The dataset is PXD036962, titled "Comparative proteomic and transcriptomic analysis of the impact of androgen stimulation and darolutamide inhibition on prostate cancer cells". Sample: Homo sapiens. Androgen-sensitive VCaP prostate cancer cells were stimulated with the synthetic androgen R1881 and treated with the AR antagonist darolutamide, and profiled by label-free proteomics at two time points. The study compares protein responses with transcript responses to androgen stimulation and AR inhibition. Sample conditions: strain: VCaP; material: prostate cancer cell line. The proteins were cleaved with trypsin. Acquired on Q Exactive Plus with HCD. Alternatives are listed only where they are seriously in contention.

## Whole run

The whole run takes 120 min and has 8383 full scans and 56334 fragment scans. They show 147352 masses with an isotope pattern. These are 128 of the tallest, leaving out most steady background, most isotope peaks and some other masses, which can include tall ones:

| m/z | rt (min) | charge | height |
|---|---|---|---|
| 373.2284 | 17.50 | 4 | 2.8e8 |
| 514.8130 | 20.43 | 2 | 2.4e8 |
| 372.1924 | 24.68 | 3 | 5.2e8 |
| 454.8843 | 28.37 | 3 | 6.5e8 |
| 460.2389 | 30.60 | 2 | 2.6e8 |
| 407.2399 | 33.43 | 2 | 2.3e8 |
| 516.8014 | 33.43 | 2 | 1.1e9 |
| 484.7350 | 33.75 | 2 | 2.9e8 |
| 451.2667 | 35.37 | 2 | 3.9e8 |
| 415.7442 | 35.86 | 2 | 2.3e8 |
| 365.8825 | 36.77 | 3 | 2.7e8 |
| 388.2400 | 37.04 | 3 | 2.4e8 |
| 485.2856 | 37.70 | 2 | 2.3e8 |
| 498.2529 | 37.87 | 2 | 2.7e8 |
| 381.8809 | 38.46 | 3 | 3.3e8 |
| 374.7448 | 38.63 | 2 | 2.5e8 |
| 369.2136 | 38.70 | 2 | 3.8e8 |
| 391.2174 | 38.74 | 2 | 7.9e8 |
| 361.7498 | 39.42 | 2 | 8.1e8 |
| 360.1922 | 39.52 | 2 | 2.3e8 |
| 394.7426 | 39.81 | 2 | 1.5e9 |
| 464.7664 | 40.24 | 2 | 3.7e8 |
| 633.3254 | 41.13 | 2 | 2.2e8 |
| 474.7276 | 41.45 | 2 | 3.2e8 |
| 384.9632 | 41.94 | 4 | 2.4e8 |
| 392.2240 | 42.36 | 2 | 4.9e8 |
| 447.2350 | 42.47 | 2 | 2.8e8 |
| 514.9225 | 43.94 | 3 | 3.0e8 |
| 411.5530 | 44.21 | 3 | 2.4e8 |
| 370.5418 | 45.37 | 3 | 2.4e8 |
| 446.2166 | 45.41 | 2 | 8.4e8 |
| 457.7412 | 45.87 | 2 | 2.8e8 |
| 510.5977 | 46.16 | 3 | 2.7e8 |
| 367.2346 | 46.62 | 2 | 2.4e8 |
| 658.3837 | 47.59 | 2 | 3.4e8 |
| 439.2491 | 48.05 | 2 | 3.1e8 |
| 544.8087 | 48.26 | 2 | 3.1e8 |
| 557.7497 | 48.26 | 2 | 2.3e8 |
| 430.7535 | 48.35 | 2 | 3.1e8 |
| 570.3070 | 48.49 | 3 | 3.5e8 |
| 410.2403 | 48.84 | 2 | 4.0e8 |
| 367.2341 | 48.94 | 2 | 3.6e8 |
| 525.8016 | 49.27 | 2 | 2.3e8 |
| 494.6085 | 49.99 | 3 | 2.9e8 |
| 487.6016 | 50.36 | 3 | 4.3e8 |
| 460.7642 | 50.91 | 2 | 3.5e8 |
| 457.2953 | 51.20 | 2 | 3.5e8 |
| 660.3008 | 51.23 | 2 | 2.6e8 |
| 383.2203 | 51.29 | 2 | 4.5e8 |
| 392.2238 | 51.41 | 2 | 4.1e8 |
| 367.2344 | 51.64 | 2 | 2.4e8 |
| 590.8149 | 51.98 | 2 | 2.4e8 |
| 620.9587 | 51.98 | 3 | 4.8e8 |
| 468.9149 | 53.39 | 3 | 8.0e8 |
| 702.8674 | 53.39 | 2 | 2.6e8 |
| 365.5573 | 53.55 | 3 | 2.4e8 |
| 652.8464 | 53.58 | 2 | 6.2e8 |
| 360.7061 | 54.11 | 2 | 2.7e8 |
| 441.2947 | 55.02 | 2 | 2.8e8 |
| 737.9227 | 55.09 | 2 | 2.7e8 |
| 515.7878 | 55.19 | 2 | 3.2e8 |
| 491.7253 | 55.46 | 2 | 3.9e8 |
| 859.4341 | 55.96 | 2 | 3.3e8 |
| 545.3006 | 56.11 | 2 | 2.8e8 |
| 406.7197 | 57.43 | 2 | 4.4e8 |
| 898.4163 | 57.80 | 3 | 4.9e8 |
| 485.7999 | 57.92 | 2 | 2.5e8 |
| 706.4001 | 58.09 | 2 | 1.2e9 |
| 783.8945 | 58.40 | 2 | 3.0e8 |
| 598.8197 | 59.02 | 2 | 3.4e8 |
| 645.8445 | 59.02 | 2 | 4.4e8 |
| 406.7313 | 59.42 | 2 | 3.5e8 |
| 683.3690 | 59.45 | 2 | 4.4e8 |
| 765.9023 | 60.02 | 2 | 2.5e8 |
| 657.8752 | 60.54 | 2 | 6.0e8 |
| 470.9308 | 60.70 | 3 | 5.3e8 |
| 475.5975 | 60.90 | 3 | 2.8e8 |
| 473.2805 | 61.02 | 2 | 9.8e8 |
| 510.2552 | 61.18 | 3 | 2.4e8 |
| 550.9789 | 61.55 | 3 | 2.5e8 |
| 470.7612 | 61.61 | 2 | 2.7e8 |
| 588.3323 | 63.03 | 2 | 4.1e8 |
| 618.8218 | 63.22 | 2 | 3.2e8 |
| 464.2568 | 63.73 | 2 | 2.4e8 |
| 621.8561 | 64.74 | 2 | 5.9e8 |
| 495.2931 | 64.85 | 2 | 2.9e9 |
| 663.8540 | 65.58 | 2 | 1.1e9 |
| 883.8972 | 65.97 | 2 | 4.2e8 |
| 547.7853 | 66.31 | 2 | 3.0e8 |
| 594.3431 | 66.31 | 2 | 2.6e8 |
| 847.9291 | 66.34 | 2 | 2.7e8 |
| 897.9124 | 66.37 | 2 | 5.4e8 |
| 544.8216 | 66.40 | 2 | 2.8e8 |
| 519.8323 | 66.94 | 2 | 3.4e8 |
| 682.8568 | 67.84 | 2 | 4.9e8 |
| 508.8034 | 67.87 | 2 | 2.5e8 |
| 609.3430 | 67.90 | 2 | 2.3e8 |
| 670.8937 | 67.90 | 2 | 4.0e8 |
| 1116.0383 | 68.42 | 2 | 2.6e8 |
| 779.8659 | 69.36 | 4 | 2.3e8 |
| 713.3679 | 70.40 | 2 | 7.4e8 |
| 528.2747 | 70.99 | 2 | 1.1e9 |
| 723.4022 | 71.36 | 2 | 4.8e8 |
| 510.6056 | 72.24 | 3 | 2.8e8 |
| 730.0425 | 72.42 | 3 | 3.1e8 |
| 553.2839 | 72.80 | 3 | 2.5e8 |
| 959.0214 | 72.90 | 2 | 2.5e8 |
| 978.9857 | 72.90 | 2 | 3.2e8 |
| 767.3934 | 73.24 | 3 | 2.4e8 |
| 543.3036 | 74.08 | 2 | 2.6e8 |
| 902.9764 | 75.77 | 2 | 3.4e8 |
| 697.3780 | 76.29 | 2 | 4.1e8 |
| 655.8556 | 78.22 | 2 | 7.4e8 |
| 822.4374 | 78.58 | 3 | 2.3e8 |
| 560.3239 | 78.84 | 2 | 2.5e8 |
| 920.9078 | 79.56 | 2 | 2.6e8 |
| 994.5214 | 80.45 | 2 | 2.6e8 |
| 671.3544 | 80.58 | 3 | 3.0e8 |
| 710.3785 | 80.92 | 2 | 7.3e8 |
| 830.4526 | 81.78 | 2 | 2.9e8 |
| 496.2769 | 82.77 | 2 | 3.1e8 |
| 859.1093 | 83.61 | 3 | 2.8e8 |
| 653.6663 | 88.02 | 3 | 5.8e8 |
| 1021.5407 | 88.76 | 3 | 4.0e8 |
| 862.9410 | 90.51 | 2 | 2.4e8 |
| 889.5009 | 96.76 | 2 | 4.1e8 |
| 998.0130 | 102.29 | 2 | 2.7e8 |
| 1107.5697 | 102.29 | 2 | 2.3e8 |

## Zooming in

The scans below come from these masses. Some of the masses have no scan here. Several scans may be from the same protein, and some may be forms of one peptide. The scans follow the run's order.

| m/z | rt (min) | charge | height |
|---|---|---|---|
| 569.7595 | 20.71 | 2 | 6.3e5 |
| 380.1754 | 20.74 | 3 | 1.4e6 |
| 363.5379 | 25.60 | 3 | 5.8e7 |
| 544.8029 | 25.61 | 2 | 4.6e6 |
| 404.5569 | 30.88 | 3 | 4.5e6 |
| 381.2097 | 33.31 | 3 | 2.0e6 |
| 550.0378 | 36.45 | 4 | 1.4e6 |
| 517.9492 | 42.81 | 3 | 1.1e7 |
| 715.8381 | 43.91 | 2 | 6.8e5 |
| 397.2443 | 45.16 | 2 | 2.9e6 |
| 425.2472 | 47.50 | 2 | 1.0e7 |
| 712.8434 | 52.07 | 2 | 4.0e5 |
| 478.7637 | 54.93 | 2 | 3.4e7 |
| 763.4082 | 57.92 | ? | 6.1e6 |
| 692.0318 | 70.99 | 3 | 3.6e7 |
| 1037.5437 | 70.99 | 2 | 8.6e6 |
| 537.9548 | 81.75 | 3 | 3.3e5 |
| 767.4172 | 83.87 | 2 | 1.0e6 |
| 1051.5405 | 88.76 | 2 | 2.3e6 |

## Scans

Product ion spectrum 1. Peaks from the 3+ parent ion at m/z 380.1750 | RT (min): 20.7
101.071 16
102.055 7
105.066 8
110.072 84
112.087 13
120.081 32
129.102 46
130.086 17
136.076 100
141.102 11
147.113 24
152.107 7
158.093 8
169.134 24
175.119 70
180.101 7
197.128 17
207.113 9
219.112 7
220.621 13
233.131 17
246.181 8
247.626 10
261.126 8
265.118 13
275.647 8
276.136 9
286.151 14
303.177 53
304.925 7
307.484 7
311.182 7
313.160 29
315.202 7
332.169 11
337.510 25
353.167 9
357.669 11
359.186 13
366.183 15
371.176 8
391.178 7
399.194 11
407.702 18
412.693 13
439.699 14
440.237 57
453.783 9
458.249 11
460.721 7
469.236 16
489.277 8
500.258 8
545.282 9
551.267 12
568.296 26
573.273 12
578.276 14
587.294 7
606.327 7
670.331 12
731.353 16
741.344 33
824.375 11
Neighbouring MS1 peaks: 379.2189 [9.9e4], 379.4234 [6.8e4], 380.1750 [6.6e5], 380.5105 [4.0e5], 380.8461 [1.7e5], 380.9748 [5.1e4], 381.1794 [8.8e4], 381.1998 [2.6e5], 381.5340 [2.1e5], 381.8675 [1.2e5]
ID: M(ox)LM(ox)YQHQR [0.99]
From: tRNA (guanine(26)-N(2))-dimethyltransferase (TRMT1, Q9NXH9)
Fragment ions: immonium Q (101.071); immonium H (110.072); immonium R-NH3 (112.087); immonium Y (136.076); y1-NH3 (158.093); y1 (175.119); b2-CH4SO (197.128); y3++ (220.621); a2 (233.131); b2 (261.126); y4-NH3++ (276.136); y2-NH3 (286.151); y2 (303.177); y5-NH3++ (357.669); y5++ (366.183); y6-CH4SO++ (407.702); y6++ (439.699); y3 (440.237); y4-NH3 (551.267); y4 (568.296); y5 (731.353)

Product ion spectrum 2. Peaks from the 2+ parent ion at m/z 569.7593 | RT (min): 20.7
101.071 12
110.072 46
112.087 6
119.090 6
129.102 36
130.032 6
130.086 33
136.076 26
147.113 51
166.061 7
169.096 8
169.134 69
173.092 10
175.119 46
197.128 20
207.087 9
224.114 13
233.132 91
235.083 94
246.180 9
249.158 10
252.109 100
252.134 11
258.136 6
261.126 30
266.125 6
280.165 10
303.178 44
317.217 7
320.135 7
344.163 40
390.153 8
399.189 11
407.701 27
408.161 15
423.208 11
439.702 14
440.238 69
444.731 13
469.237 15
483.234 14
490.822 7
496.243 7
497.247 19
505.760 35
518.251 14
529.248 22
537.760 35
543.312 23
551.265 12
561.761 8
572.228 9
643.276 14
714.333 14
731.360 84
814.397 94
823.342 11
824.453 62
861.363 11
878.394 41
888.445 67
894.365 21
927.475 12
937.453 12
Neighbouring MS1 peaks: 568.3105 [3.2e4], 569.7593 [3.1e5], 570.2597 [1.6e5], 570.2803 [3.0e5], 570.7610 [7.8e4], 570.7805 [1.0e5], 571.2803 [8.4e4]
The same neutral mass as scan 1, at another charge and at about the same time. The peaks in common include that scan's b2, y1, y2, y3, y5 and y6++.
ID: M(ox)LM(ox)YQHQR [0.99]
From: tRNA (guanine(26)-N(2))-dimethyltransferase (TRMT1, Q9NXH9)
Fragment ions: immonium Q (101.071); immonium H (110.072); immonium R-NH3 (112.087); immonium Y (136.076); y1 (175.119); b2-CH4SO (197.128); a2 (233.132); b2 (261.126); y2 (303.178); b3-CH4SO (344.163); b3-H2O (390.153); y6-CH4SO++ (407.701); b3 (408.161); y3-NH3 (423.208); y6++ (439.702); y3 (440.238); y7++ (496.243); parent-CH4SO++ (537.760); y4-NH3 (551.265); y5-NH3 (714.333); y5 (731.360); y6-CH4SO (814.397); y6-NH3 (861.363); y6 (878.394); y7-CH4SO (927.475)

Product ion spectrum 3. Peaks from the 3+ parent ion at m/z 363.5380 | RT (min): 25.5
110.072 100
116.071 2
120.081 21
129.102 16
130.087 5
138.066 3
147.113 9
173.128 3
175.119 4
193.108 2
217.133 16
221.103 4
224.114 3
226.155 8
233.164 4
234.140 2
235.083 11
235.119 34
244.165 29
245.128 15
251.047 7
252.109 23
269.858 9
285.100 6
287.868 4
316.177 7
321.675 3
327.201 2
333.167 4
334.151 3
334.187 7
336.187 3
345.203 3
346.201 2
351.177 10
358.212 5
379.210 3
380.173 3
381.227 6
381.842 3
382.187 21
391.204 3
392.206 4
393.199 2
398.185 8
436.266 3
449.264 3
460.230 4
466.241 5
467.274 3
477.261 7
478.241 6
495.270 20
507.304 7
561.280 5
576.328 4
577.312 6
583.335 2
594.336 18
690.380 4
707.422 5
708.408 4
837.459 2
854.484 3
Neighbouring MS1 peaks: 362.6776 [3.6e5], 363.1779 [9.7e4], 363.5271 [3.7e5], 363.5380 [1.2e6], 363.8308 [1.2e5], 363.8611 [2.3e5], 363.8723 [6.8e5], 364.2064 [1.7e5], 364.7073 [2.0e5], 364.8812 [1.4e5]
ID: HPFIVNHPK [0.99]
From: Double-stranded RNA-specific adenosine deaminase (ADAR, P55265)
Fragment ions: immonium H (110.072); immonium F (120.081); y1-H2O (129.102); y1-NH3 (130.087); y1 (147.113); int(PF-CO) (217.133); int(NH-CO) (224.114); y2-H2O (226.155); b2 (235.119); y2 (244.165); int(PF) (245.128); int(NH) (252.109); int(IVN) (327.201); int(VNH) (351.177); int(PFI) (358.212); y3 (381.227); b3 (382.187); a4 (467.274); b4-H2O (477.261); y4-NH3 (478.241); b4 (495.270); b5-H2O (576.328); y5-NH3 (577.312); b5 (594.336); b6-H2O (690.380); y6 (707.422); y7-NH3 (837.459); y7 (854.484)

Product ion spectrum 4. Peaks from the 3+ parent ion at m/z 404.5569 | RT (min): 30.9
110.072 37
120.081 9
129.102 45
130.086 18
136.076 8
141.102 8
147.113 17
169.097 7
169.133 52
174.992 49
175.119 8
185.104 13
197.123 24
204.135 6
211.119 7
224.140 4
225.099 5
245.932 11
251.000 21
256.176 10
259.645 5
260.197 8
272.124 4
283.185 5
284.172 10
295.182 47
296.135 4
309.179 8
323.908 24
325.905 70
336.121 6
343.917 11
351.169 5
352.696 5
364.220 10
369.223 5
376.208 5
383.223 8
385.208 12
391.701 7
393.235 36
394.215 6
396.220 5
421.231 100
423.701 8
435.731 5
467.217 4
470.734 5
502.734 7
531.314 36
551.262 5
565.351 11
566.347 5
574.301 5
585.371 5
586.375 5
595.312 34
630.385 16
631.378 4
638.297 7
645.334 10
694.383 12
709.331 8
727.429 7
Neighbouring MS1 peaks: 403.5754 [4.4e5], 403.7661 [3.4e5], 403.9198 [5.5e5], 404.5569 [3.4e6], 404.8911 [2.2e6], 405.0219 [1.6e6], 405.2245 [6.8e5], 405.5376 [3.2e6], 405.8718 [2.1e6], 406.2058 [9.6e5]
ID: (fo)-RVHPVSTM(ox)IK [0.80]; something else [0.20]
From: L-lactate dehydrogenase A chain (LDHA, P00338), if the peptide is right
Fragment ions: immonium H (110.072); y1-H2O (129.102); y1-NH3 (130.086); y1 (147.113); b1 (185.104); b3++ (211.119); a2 (256.176); b4++ (259.645); y2 (260.197); b2 (284.172); b5++ (309.179); int(STM(ox)) (336.121); b6++ (352.696); y7-CH4SO++ (364.220); parent-CH4SO+++ (383.223); int(PVST) (385.208); a3 (393.235); b7-H2O++ (394.215); y7++ (396.220); b3 (421.231); y5-CH4SO (531.314); y5 (595.312); y6-CH4SO (630.385); y6 (694.383)

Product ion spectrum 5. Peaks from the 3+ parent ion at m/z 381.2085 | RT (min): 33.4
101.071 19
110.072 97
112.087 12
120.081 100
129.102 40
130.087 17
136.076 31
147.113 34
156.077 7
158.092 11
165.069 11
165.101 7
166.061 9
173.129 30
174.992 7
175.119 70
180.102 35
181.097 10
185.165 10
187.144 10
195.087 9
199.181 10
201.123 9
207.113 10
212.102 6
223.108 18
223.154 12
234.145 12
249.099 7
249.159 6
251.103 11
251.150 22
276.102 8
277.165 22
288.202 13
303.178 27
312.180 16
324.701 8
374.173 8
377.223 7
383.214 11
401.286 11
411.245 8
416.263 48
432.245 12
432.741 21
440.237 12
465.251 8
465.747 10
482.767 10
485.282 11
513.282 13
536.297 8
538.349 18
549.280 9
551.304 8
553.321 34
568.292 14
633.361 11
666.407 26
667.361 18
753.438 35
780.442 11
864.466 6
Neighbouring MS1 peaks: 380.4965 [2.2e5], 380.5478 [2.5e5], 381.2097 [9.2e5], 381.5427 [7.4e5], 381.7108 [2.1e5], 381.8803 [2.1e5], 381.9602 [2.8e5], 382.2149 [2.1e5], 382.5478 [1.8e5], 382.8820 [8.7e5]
ID: IM(ox)QSLHLQR [0.99]
From: Rho GTPase-activating protein 12 (ARHGAP12, Q8IWW6)
Fragment ions: immonium Q (101.071); immonium H (110.072); immonium R-NH3 (112.087); y1-NH3 (158.092); y1 (175.119); y4++ (277.165); y2 (303.178); y6++ (377.223); y3 (416.263); y7-H2O++ (432.245); y7-NH3++ (432.741); y4-NH3 (536.297); y4 (553.321); y5 (666.407); y6 (753.438); y7-NH3 (864.466)

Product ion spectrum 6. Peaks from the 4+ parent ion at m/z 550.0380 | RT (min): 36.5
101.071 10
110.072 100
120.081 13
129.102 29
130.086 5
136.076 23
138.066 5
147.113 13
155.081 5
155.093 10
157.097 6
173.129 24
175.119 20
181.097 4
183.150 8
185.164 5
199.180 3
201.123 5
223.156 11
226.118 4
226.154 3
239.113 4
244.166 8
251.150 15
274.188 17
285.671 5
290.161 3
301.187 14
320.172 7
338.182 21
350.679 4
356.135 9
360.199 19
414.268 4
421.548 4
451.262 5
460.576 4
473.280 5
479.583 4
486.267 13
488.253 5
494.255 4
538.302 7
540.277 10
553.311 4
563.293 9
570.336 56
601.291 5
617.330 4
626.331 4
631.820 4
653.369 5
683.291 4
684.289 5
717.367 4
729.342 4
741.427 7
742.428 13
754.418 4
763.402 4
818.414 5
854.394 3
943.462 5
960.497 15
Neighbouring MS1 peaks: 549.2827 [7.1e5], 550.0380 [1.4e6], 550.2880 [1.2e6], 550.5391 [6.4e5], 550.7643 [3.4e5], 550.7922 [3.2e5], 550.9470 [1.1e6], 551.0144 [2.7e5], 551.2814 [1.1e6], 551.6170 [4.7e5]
ID: SLHLSPQHITHQTM(ox)PIGQR [0.99]
From: Zinc finger protein 62 homolog (ZFP62, Q8NB50)
Fragment ions: immonium Q (101.071); immonium H (110.072); a2 (173.129); y1 (175.119); b2 (201.123); int(LH-CO) (223.156); int(PQ) (226.118); int(TH) (239.113); int(LH) (251.150); y5++ (285.671); b3-H2O (320.172); b3 (338.182); y6-NH3++ (350.679); y3 (360.199); b4 (451.262); b12+++ (460.576); y4 (473.280); b13+++ (494.255); b5 (538.302); y5-NH3 (553.311); y5 (570.336); b6-H2O (617.330); b11++ (626.331); y6-CH4SO (653.369); y6 (717.367); y7-CH4SO (754.418); b7 (763.402); y7 (818.414)

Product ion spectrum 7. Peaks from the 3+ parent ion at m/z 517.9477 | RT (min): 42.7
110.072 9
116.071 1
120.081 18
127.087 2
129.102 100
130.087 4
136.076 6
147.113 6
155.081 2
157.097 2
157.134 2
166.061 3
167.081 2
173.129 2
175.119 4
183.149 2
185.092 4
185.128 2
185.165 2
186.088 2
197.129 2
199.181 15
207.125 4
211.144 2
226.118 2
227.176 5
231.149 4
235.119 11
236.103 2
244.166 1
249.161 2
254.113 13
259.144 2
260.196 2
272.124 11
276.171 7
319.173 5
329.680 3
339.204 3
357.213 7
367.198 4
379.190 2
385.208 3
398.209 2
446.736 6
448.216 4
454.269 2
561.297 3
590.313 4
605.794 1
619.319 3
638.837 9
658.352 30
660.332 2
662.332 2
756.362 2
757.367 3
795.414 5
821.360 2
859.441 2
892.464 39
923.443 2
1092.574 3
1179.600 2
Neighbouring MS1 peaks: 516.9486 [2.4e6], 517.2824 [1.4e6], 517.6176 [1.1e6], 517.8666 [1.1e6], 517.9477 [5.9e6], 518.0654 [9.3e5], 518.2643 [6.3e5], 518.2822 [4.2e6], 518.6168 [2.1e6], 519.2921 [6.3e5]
ID: FKPSSLPHPLEGSR [0.99]
From: Opioid growth factor receptor (OGFR, Q9NZT2)
Fragment ions: immonium H (110.072); immonium F (120.081); y1 (175.119); int(PSS-H2O) (254.113); b2-NH3 (259.144); int(PSS) (272.124); b2 (276.171); y3 (319.173); y6++ (329.680); int(PSSL) (385.208); y7++ (398.209); y8++ (446.736); y4 (448.216); y5 (561.297); y11++ (590.313); int(PSSLPH) (619.319); y12++ (638.837); y6 (658.352); y7 (795.414); y8 (892.464); y10 (1092.574)

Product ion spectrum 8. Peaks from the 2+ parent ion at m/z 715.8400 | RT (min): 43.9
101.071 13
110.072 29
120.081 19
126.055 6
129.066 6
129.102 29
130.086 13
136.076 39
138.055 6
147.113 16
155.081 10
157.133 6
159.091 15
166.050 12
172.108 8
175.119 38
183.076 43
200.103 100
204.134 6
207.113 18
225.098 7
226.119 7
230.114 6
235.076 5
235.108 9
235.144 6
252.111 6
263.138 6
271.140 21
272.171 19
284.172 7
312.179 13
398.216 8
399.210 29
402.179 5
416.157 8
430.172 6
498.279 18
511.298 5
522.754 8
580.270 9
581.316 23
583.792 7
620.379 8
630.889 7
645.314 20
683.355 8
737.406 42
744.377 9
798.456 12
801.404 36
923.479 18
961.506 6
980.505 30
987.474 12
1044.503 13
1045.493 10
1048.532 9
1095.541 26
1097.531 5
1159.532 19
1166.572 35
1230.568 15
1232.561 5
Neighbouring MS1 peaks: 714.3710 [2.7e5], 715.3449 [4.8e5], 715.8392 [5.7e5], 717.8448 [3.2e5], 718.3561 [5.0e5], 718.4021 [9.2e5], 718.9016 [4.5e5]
ID: AYM(ox)SYSSLINHK via the M+1 peak [0.90]
From: Zinc finger protein 62 homolog (ZFP62, Q8NB50)
Fragment ions: immonium H (110.072); y1-H2O (129.102); y1-NH3 (130.086); immonium Y (136.076); y1 (147.113); a2 (207.113); b2 (235.108); y2 (284.172); y3 (398.216); y4 (511.298); y7 (798.456); y8 (961.506); y9 (1048.532)

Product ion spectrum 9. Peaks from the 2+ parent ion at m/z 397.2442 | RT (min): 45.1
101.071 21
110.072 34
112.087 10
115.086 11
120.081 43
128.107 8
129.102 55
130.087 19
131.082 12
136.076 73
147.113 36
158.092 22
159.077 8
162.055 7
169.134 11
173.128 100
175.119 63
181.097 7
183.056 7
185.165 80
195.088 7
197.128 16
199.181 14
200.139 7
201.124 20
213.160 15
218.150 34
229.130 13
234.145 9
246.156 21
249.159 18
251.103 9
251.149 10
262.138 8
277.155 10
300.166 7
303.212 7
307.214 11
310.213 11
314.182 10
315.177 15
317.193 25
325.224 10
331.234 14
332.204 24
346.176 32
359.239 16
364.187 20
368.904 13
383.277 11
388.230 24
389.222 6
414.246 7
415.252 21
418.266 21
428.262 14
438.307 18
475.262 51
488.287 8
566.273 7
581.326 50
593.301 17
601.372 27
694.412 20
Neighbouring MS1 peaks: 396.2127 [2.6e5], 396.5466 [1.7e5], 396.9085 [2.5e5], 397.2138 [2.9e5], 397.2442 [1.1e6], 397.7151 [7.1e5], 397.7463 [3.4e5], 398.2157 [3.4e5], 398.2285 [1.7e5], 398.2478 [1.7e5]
ID: VLYSLAK [0.99]
From: Double-stranded RNA-specific adenosine deaminase (ADAR, P55265)
Fragment ions: y1-H2O (129.102); y1-NH3 (130.087); immonium Y (136.076); y1 (147.113); a2 (185.165); y2-H2O (200.139); y2-NH3 (201.124); b2 (213.160); y2 (218.150); y3 (331.234); int(LYS-H2O) (346.176); int(LYS) (364.187); y4 (418.266); y5 (581.326); y6 (694.412)

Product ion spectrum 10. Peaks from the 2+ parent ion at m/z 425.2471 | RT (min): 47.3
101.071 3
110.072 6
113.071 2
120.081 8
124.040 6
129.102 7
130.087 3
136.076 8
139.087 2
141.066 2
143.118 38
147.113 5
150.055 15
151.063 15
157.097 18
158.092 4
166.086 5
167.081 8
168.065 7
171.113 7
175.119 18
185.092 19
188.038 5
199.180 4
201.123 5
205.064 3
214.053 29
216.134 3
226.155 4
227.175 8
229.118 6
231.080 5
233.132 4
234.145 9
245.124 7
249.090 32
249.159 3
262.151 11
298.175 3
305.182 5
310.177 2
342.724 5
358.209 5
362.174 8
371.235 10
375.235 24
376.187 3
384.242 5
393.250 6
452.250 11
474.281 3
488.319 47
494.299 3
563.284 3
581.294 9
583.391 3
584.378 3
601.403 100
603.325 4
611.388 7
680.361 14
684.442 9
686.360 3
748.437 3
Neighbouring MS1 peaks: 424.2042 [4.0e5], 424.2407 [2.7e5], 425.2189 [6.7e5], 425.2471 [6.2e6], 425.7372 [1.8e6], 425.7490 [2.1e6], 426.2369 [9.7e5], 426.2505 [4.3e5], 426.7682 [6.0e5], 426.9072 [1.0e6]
ID: TM(ox)LLLSR [0.99]
From: Double-stranded RNA-specific adenosine deaminase (ADAR, P55265)
Fragment ions: y1-NH3 (158.092); y1 (175.119); b2-CH4SO (185.092); int(LL-CO) (199.180); int(LS) (201.123); int(LL) (227.175); b2-H2O (231.080); y2-NH3 (245.124); b2 (249.090); y2 (262.151); b3-CH4SO (298.175); y3-NH3 (358.209); b3 (362.174); y3 (375.235); parent-CH4SO++ (393.250); y4 (488.319); y5-H2O (583.391); y5-NH3 (584.378); y5 (601.403); y6-CH4SO (684.442); y6 (748.437)

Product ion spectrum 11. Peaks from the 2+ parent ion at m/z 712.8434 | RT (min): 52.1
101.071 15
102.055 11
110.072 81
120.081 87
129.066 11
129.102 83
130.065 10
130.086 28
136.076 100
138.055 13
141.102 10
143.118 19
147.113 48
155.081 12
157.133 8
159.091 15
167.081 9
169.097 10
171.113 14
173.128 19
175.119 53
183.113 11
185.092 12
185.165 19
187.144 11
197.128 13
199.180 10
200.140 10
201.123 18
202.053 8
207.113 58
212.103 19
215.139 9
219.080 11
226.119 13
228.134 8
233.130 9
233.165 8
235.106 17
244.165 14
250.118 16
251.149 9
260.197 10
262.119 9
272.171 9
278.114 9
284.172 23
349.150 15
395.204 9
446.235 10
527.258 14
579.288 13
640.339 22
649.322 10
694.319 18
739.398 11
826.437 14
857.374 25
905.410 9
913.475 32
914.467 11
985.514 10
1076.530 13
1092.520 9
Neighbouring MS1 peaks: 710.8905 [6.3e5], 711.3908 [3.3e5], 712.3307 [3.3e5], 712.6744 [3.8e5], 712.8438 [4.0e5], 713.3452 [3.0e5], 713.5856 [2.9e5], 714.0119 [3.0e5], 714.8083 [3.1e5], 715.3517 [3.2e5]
ID: SFNYSSVLDQHK [0.99]
From: Zinc finger protein 62 homolog (ZFP62, Q8NB50)
Fragment ions: immonium Q (101.071); immonium H (110.072); immonium F (120.081); y1-H2O (129.102); y1-NH3 (130.086); immonium Y (136.076); y1 (147.113); a2 (207.113); b2 (235.106); int(NY-CO) (250.118); int(FN) (262.119); int(NY) (278.114); y2 (284.172); b3 (349.150); y3-NH3 (395.204); y4 (527.258); y5 (640.339); y6 (739.398); y7 (826.437); y8 (913.475); y9 (1076.530)

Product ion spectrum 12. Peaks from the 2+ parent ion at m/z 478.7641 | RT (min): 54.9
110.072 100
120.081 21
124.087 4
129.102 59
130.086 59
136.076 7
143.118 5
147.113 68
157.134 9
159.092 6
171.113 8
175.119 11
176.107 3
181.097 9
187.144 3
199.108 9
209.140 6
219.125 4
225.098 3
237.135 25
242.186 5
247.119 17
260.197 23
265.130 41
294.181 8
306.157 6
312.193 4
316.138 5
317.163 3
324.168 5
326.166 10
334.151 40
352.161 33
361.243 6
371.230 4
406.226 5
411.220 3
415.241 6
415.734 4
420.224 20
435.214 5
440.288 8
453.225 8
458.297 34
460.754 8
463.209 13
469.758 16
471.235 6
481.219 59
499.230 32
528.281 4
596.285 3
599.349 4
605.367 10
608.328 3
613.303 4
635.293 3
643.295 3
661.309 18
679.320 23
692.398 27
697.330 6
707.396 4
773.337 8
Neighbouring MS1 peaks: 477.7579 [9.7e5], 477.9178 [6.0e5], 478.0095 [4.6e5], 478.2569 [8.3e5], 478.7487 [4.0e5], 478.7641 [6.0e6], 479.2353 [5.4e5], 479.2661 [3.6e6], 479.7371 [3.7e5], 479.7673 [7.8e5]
ID: (fo)-VHSFPTLK [0.90]
From: Protein disulfide-isomerase (P4HB, P07237)
Fragment ions: immonium H (110.072); immonium F (120.081); y1-H2O (129.102); y1-NH3 (130.086); y1 (147.113); int(PT-CO) (171.113); int(PT-H2O) (181.097); int(PT) (199.108); int(HS) (225.098); a2 (237.135); y2-H2O (242.186); b2-H2O (247.119); y2 (260.197); b2 (265.130); y5-H2O++ (294.181); int(PTL) (312.193); a3 (324.168); b3-H2O (334.151); b3 (352.161); y3 (361.243); y7-H2O++ (406.226); y4-H2O (440.288); y4 (458.297); parent-H2O++ (469.758); a4 (471.235); b4-H2O (481.219); b4 (499.230); b5 (596.285); y5 (605.367); b6-H2O (679.320); y6 (692.398); b6 (697.330)

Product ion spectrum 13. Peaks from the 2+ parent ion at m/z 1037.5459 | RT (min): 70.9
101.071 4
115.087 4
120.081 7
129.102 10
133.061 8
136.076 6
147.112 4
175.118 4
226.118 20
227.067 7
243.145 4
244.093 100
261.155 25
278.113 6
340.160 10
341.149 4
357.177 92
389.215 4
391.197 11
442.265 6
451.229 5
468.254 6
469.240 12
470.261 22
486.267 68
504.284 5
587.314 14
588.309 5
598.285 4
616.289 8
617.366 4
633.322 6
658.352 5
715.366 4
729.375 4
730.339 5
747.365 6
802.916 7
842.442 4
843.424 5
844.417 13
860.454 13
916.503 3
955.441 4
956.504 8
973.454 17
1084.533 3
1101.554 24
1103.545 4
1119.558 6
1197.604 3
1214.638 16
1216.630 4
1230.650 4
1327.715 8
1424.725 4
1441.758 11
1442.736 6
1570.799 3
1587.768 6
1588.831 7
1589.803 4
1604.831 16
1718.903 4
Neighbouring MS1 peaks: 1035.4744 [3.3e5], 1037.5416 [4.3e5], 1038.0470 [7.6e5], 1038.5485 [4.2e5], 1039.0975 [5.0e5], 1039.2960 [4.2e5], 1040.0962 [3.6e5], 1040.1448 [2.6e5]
ID: DQLIYNLLKEEQTPQNK [0.99]
From: L-lactate dehydrogenase A chain (LDHA, P00338)
Fragment ions: immonium Q (101.071); y1-H2O (129.102); immonium Y (136.076); y1 (147.112); int(PQ) (226.118); b2-NH3 (227.067); y2-H2O (243.145); b2 (244.093); y2 (261.155); int(YN) (278.113); int(PQN) (340.160); b3 (357.177); y3 (389.215); int(IYN) (391.197); a4 (442.265); y4-H2O (468.254); y4-NH3 (469.240); b4 (470.261); y4 (486.267); int(LIYN) (504.284); y5 (587.314); b5-NH3 (616.289); b5 (633.322); y6 (715.366); b6-NH3 (730.339); b6 (747.365); y13++ (802.916); b7-H2O (842.442); b7-NH3 (843.424); y7 (844.417); b7 (860.454); y8-H2O (955.441); b8-NH3 (956.504); y8 (973.454); y9-NH3 (1084.533); y9 (1101.554); y10-NH3 (1197.604); y10 (1214.638); y11 (1327.715); y12-NH3 (1424.725); y12 (1441.758); b13-H2O (1570.799); b13 (1588.831); y13 (1604.831)

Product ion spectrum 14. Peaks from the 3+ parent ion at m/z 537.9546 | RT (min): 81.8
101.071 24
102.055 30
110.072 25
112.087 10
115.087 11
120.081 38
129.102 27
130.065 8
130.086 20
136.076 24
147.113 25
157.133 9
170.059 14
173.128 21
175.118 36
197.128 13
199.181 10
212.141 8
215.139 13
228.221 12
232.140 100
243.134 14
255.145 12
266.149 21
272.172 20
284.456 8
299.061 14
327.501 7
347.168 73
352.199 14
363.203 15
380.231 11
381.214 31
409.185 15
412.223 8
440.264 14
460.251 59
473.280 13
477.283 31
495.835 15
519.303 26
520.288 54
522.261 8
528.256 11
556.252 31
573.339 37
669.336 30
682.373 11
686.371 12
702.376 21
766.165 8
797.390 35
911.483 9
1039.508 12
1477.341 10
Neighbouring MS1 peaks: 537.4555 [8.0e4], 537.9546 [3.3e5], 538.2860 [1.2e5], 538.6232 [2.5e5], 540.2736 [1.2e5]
ID: no confident match

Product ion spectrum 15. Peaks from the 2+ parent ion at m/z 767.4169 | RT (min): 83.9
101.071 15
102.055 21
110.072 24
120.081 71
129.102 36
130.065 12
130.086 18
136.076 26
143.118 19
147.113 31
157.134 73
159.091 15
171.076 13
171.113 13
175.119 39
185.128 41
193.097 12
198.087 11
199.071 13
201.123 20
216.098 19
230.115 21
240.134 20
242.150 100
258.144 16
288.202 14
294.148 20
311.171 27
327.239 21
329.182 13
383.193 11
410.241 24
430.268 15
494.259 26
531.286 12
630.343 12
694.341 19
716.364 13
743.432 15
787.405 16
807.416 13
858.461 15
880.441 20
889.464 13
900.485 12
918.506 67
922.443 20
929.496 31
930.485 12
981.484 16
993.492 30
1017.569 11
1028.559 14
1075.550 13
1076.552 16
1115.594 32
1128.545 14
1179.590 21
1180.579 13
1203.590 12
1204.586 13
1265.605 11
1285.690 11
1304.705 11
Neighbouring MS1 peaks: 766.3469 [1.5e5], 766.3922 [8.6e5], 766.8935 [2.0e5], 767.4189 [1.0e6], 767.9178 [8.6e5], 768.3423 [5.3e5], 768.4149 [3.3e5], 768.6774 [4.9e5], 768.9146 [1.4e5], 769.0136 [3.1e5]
ID: AIGLSVADLAESIM(ox)K [0.99]
From: L-lactate dehydrogenase A chain (LDHA, P00338)
Fragment ions: immonium E (102.055); y1-H2O (129.102); y1-NH3 (130.086); y1 (147.113); a2 (157.134); b2 (185.128); int(GLS-H2O) (240.134); b3 (242.150); int(GLS) (258.144); y2 (294.148); y4-CH4SO (430.268); y4 (494.259); y6-CH4SO (630.343); y6 (694.341); y7-CH4SO (743.432); y8-CH4SO (858.461); y8 (922.443); y9-CH4SO (929.496); y9 (993.492); y10-CH4SO (1028.559); y11-CH4SO (1115.594); y11 (1179.590); y13-CH4SO (1285.690)

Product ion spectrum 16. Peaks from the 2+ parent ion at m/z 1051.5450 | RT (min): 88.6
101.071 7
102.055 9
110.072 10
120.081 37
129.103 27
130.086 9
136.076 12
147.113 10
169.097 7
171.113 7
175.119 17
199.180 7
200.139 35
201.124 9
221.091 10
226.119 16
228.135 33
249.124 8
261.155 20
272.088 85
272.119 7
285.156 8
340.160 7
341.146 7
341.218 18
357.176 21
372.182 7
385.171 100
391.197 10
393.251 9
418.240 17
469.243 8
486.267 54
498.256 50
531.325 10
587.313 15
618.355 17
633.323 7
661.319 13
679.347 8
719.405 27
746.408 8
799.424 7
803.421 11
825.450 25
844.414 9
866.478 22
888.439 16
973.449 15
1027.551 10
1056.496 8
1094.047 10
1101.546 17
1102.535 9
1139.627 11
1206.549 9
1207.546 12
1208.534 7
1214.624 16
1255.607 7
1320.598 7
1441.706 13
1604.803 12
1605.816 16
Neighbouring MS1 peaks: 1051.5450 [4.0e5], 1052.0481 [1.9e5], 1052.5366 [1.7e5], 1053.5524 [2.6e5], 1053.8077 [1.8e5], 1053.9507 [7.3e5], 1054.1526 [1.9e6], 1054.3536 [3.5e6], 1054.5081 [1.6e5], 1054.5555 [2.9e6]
Compared with scan 13, the neutral mass is about 28.00 Da heavier. The peaks in common include that scan's y2, y4, y5, y7, y8, y9, y10 and y13. Moved by the same mass: scan 13's b2 to 272.088, b3 to 385.171, b4 to 498.256, b5 to 661.319, b7 to 888.439.
ID: (fo)-DQLIYNLLKEEQTPQNK [0.90]
From: L-lactate dehydrogenase A chain (LDHA, P00338)
Fragment ions: immonium Q (101.071); immonium E (102.055); y1-H2O (129.103); y1-NH3 (130.086); immonium Y (136.076); y1 (147.113); int(NL-CO) (200.139); int(PQ) (226.119); int(NL) (228.135); y2 (261.155); b2 (272.088); int(PQN) (340.160); int(NLL) (341.218); a3 (357.176); y3-NH3 (372.182); b3 (385.171); int(IYN) (391.197); y4-NH3 (469.243); y4 (486.267); b4 (498.256); y5 (587.313); a5 (633.323); b5 (661.319); y7 (844.414); b7 (888.439); y8 (973.449); y9 (1101.546); y10 (1214.624); y13 (1604.803); y13 isotope (1605.816)

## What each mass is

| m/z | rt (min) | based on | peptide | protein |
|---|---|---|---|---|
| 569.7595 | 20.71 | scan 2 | M(ox)LM(ox)YQHQR | TRMT1 |
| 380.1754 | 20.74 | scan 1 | M(ox)LM(ox)YQHQR | TRMT1 |
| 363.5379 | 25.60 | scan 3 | HPFIVNHPK | ADAR |
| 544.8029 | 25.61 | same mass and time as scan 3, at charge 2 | HPFIVNHPK | ADAR |
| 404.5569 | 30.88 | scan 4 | (fo)-RVHPVSTM(ox)IK (uncertain) | LDHA, if the peptide is right |
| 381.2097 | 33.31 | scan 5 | IM(ox)QSLHLQR | ARHGAP12 |
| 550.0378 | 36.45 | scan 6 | SLHLSPQHITHQTM(ox)PIGQR | ZFP62 |
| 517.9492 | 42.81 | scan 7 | FKPSSLPHPLEGSR | OGFR |
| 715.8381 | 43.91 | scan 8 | AYM(ox)SYSSLINHK via the M+1 peak | ZFP62 |
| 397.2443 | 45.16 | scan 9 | VLYSLAK | ADAR |
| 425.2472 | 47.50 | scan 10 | TM(ox)LLLSR | ADAR |
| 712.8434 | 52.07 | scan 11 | SFNYSSVLDQHK | ZFP62 |
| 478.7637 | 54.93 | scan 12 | (fo)-VHSFPTLK | P4HB |
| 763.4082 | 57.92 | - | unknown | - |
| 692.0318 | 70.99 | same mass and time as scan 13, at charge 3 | DQLIYNLLKEEQTPQNK | LDHA |
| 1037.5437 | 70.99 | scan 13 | DQLIYNLLKEEQTPQNK | LDHA |
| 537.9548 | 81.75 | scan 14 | unknown | - |
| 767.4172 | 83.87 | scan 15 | AIGLSVADLAESIM(ox)K | LDHA |
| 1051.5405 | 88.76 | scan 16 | (fo)-DQLIYNLLKEEQTPQNK | LDHA |

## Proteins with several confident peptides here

- Scans 3, 9 and 10: 3 peptides of Double-stranded RNA-specific adenosine deaminase (ADAR, P55265). These scans cover residues 175-181, 818-824 and 1097-1105 of its 1226 residues.
- Scans 6, 8 and 11: 3 peptides of Zinc finger protein 62 homolog (ZFP62, Q8NB50). These scans cover residues 93-111, 205-216 and 233-244 of its 900 residues.
- Scans 13, 15 and 16: 2 peptides of L-lactate dehydrogenase A chain (LDHA, P00338). These scans cover residues 6-22 and 251-265 of its 332 residues. Scan 4 may belong here too.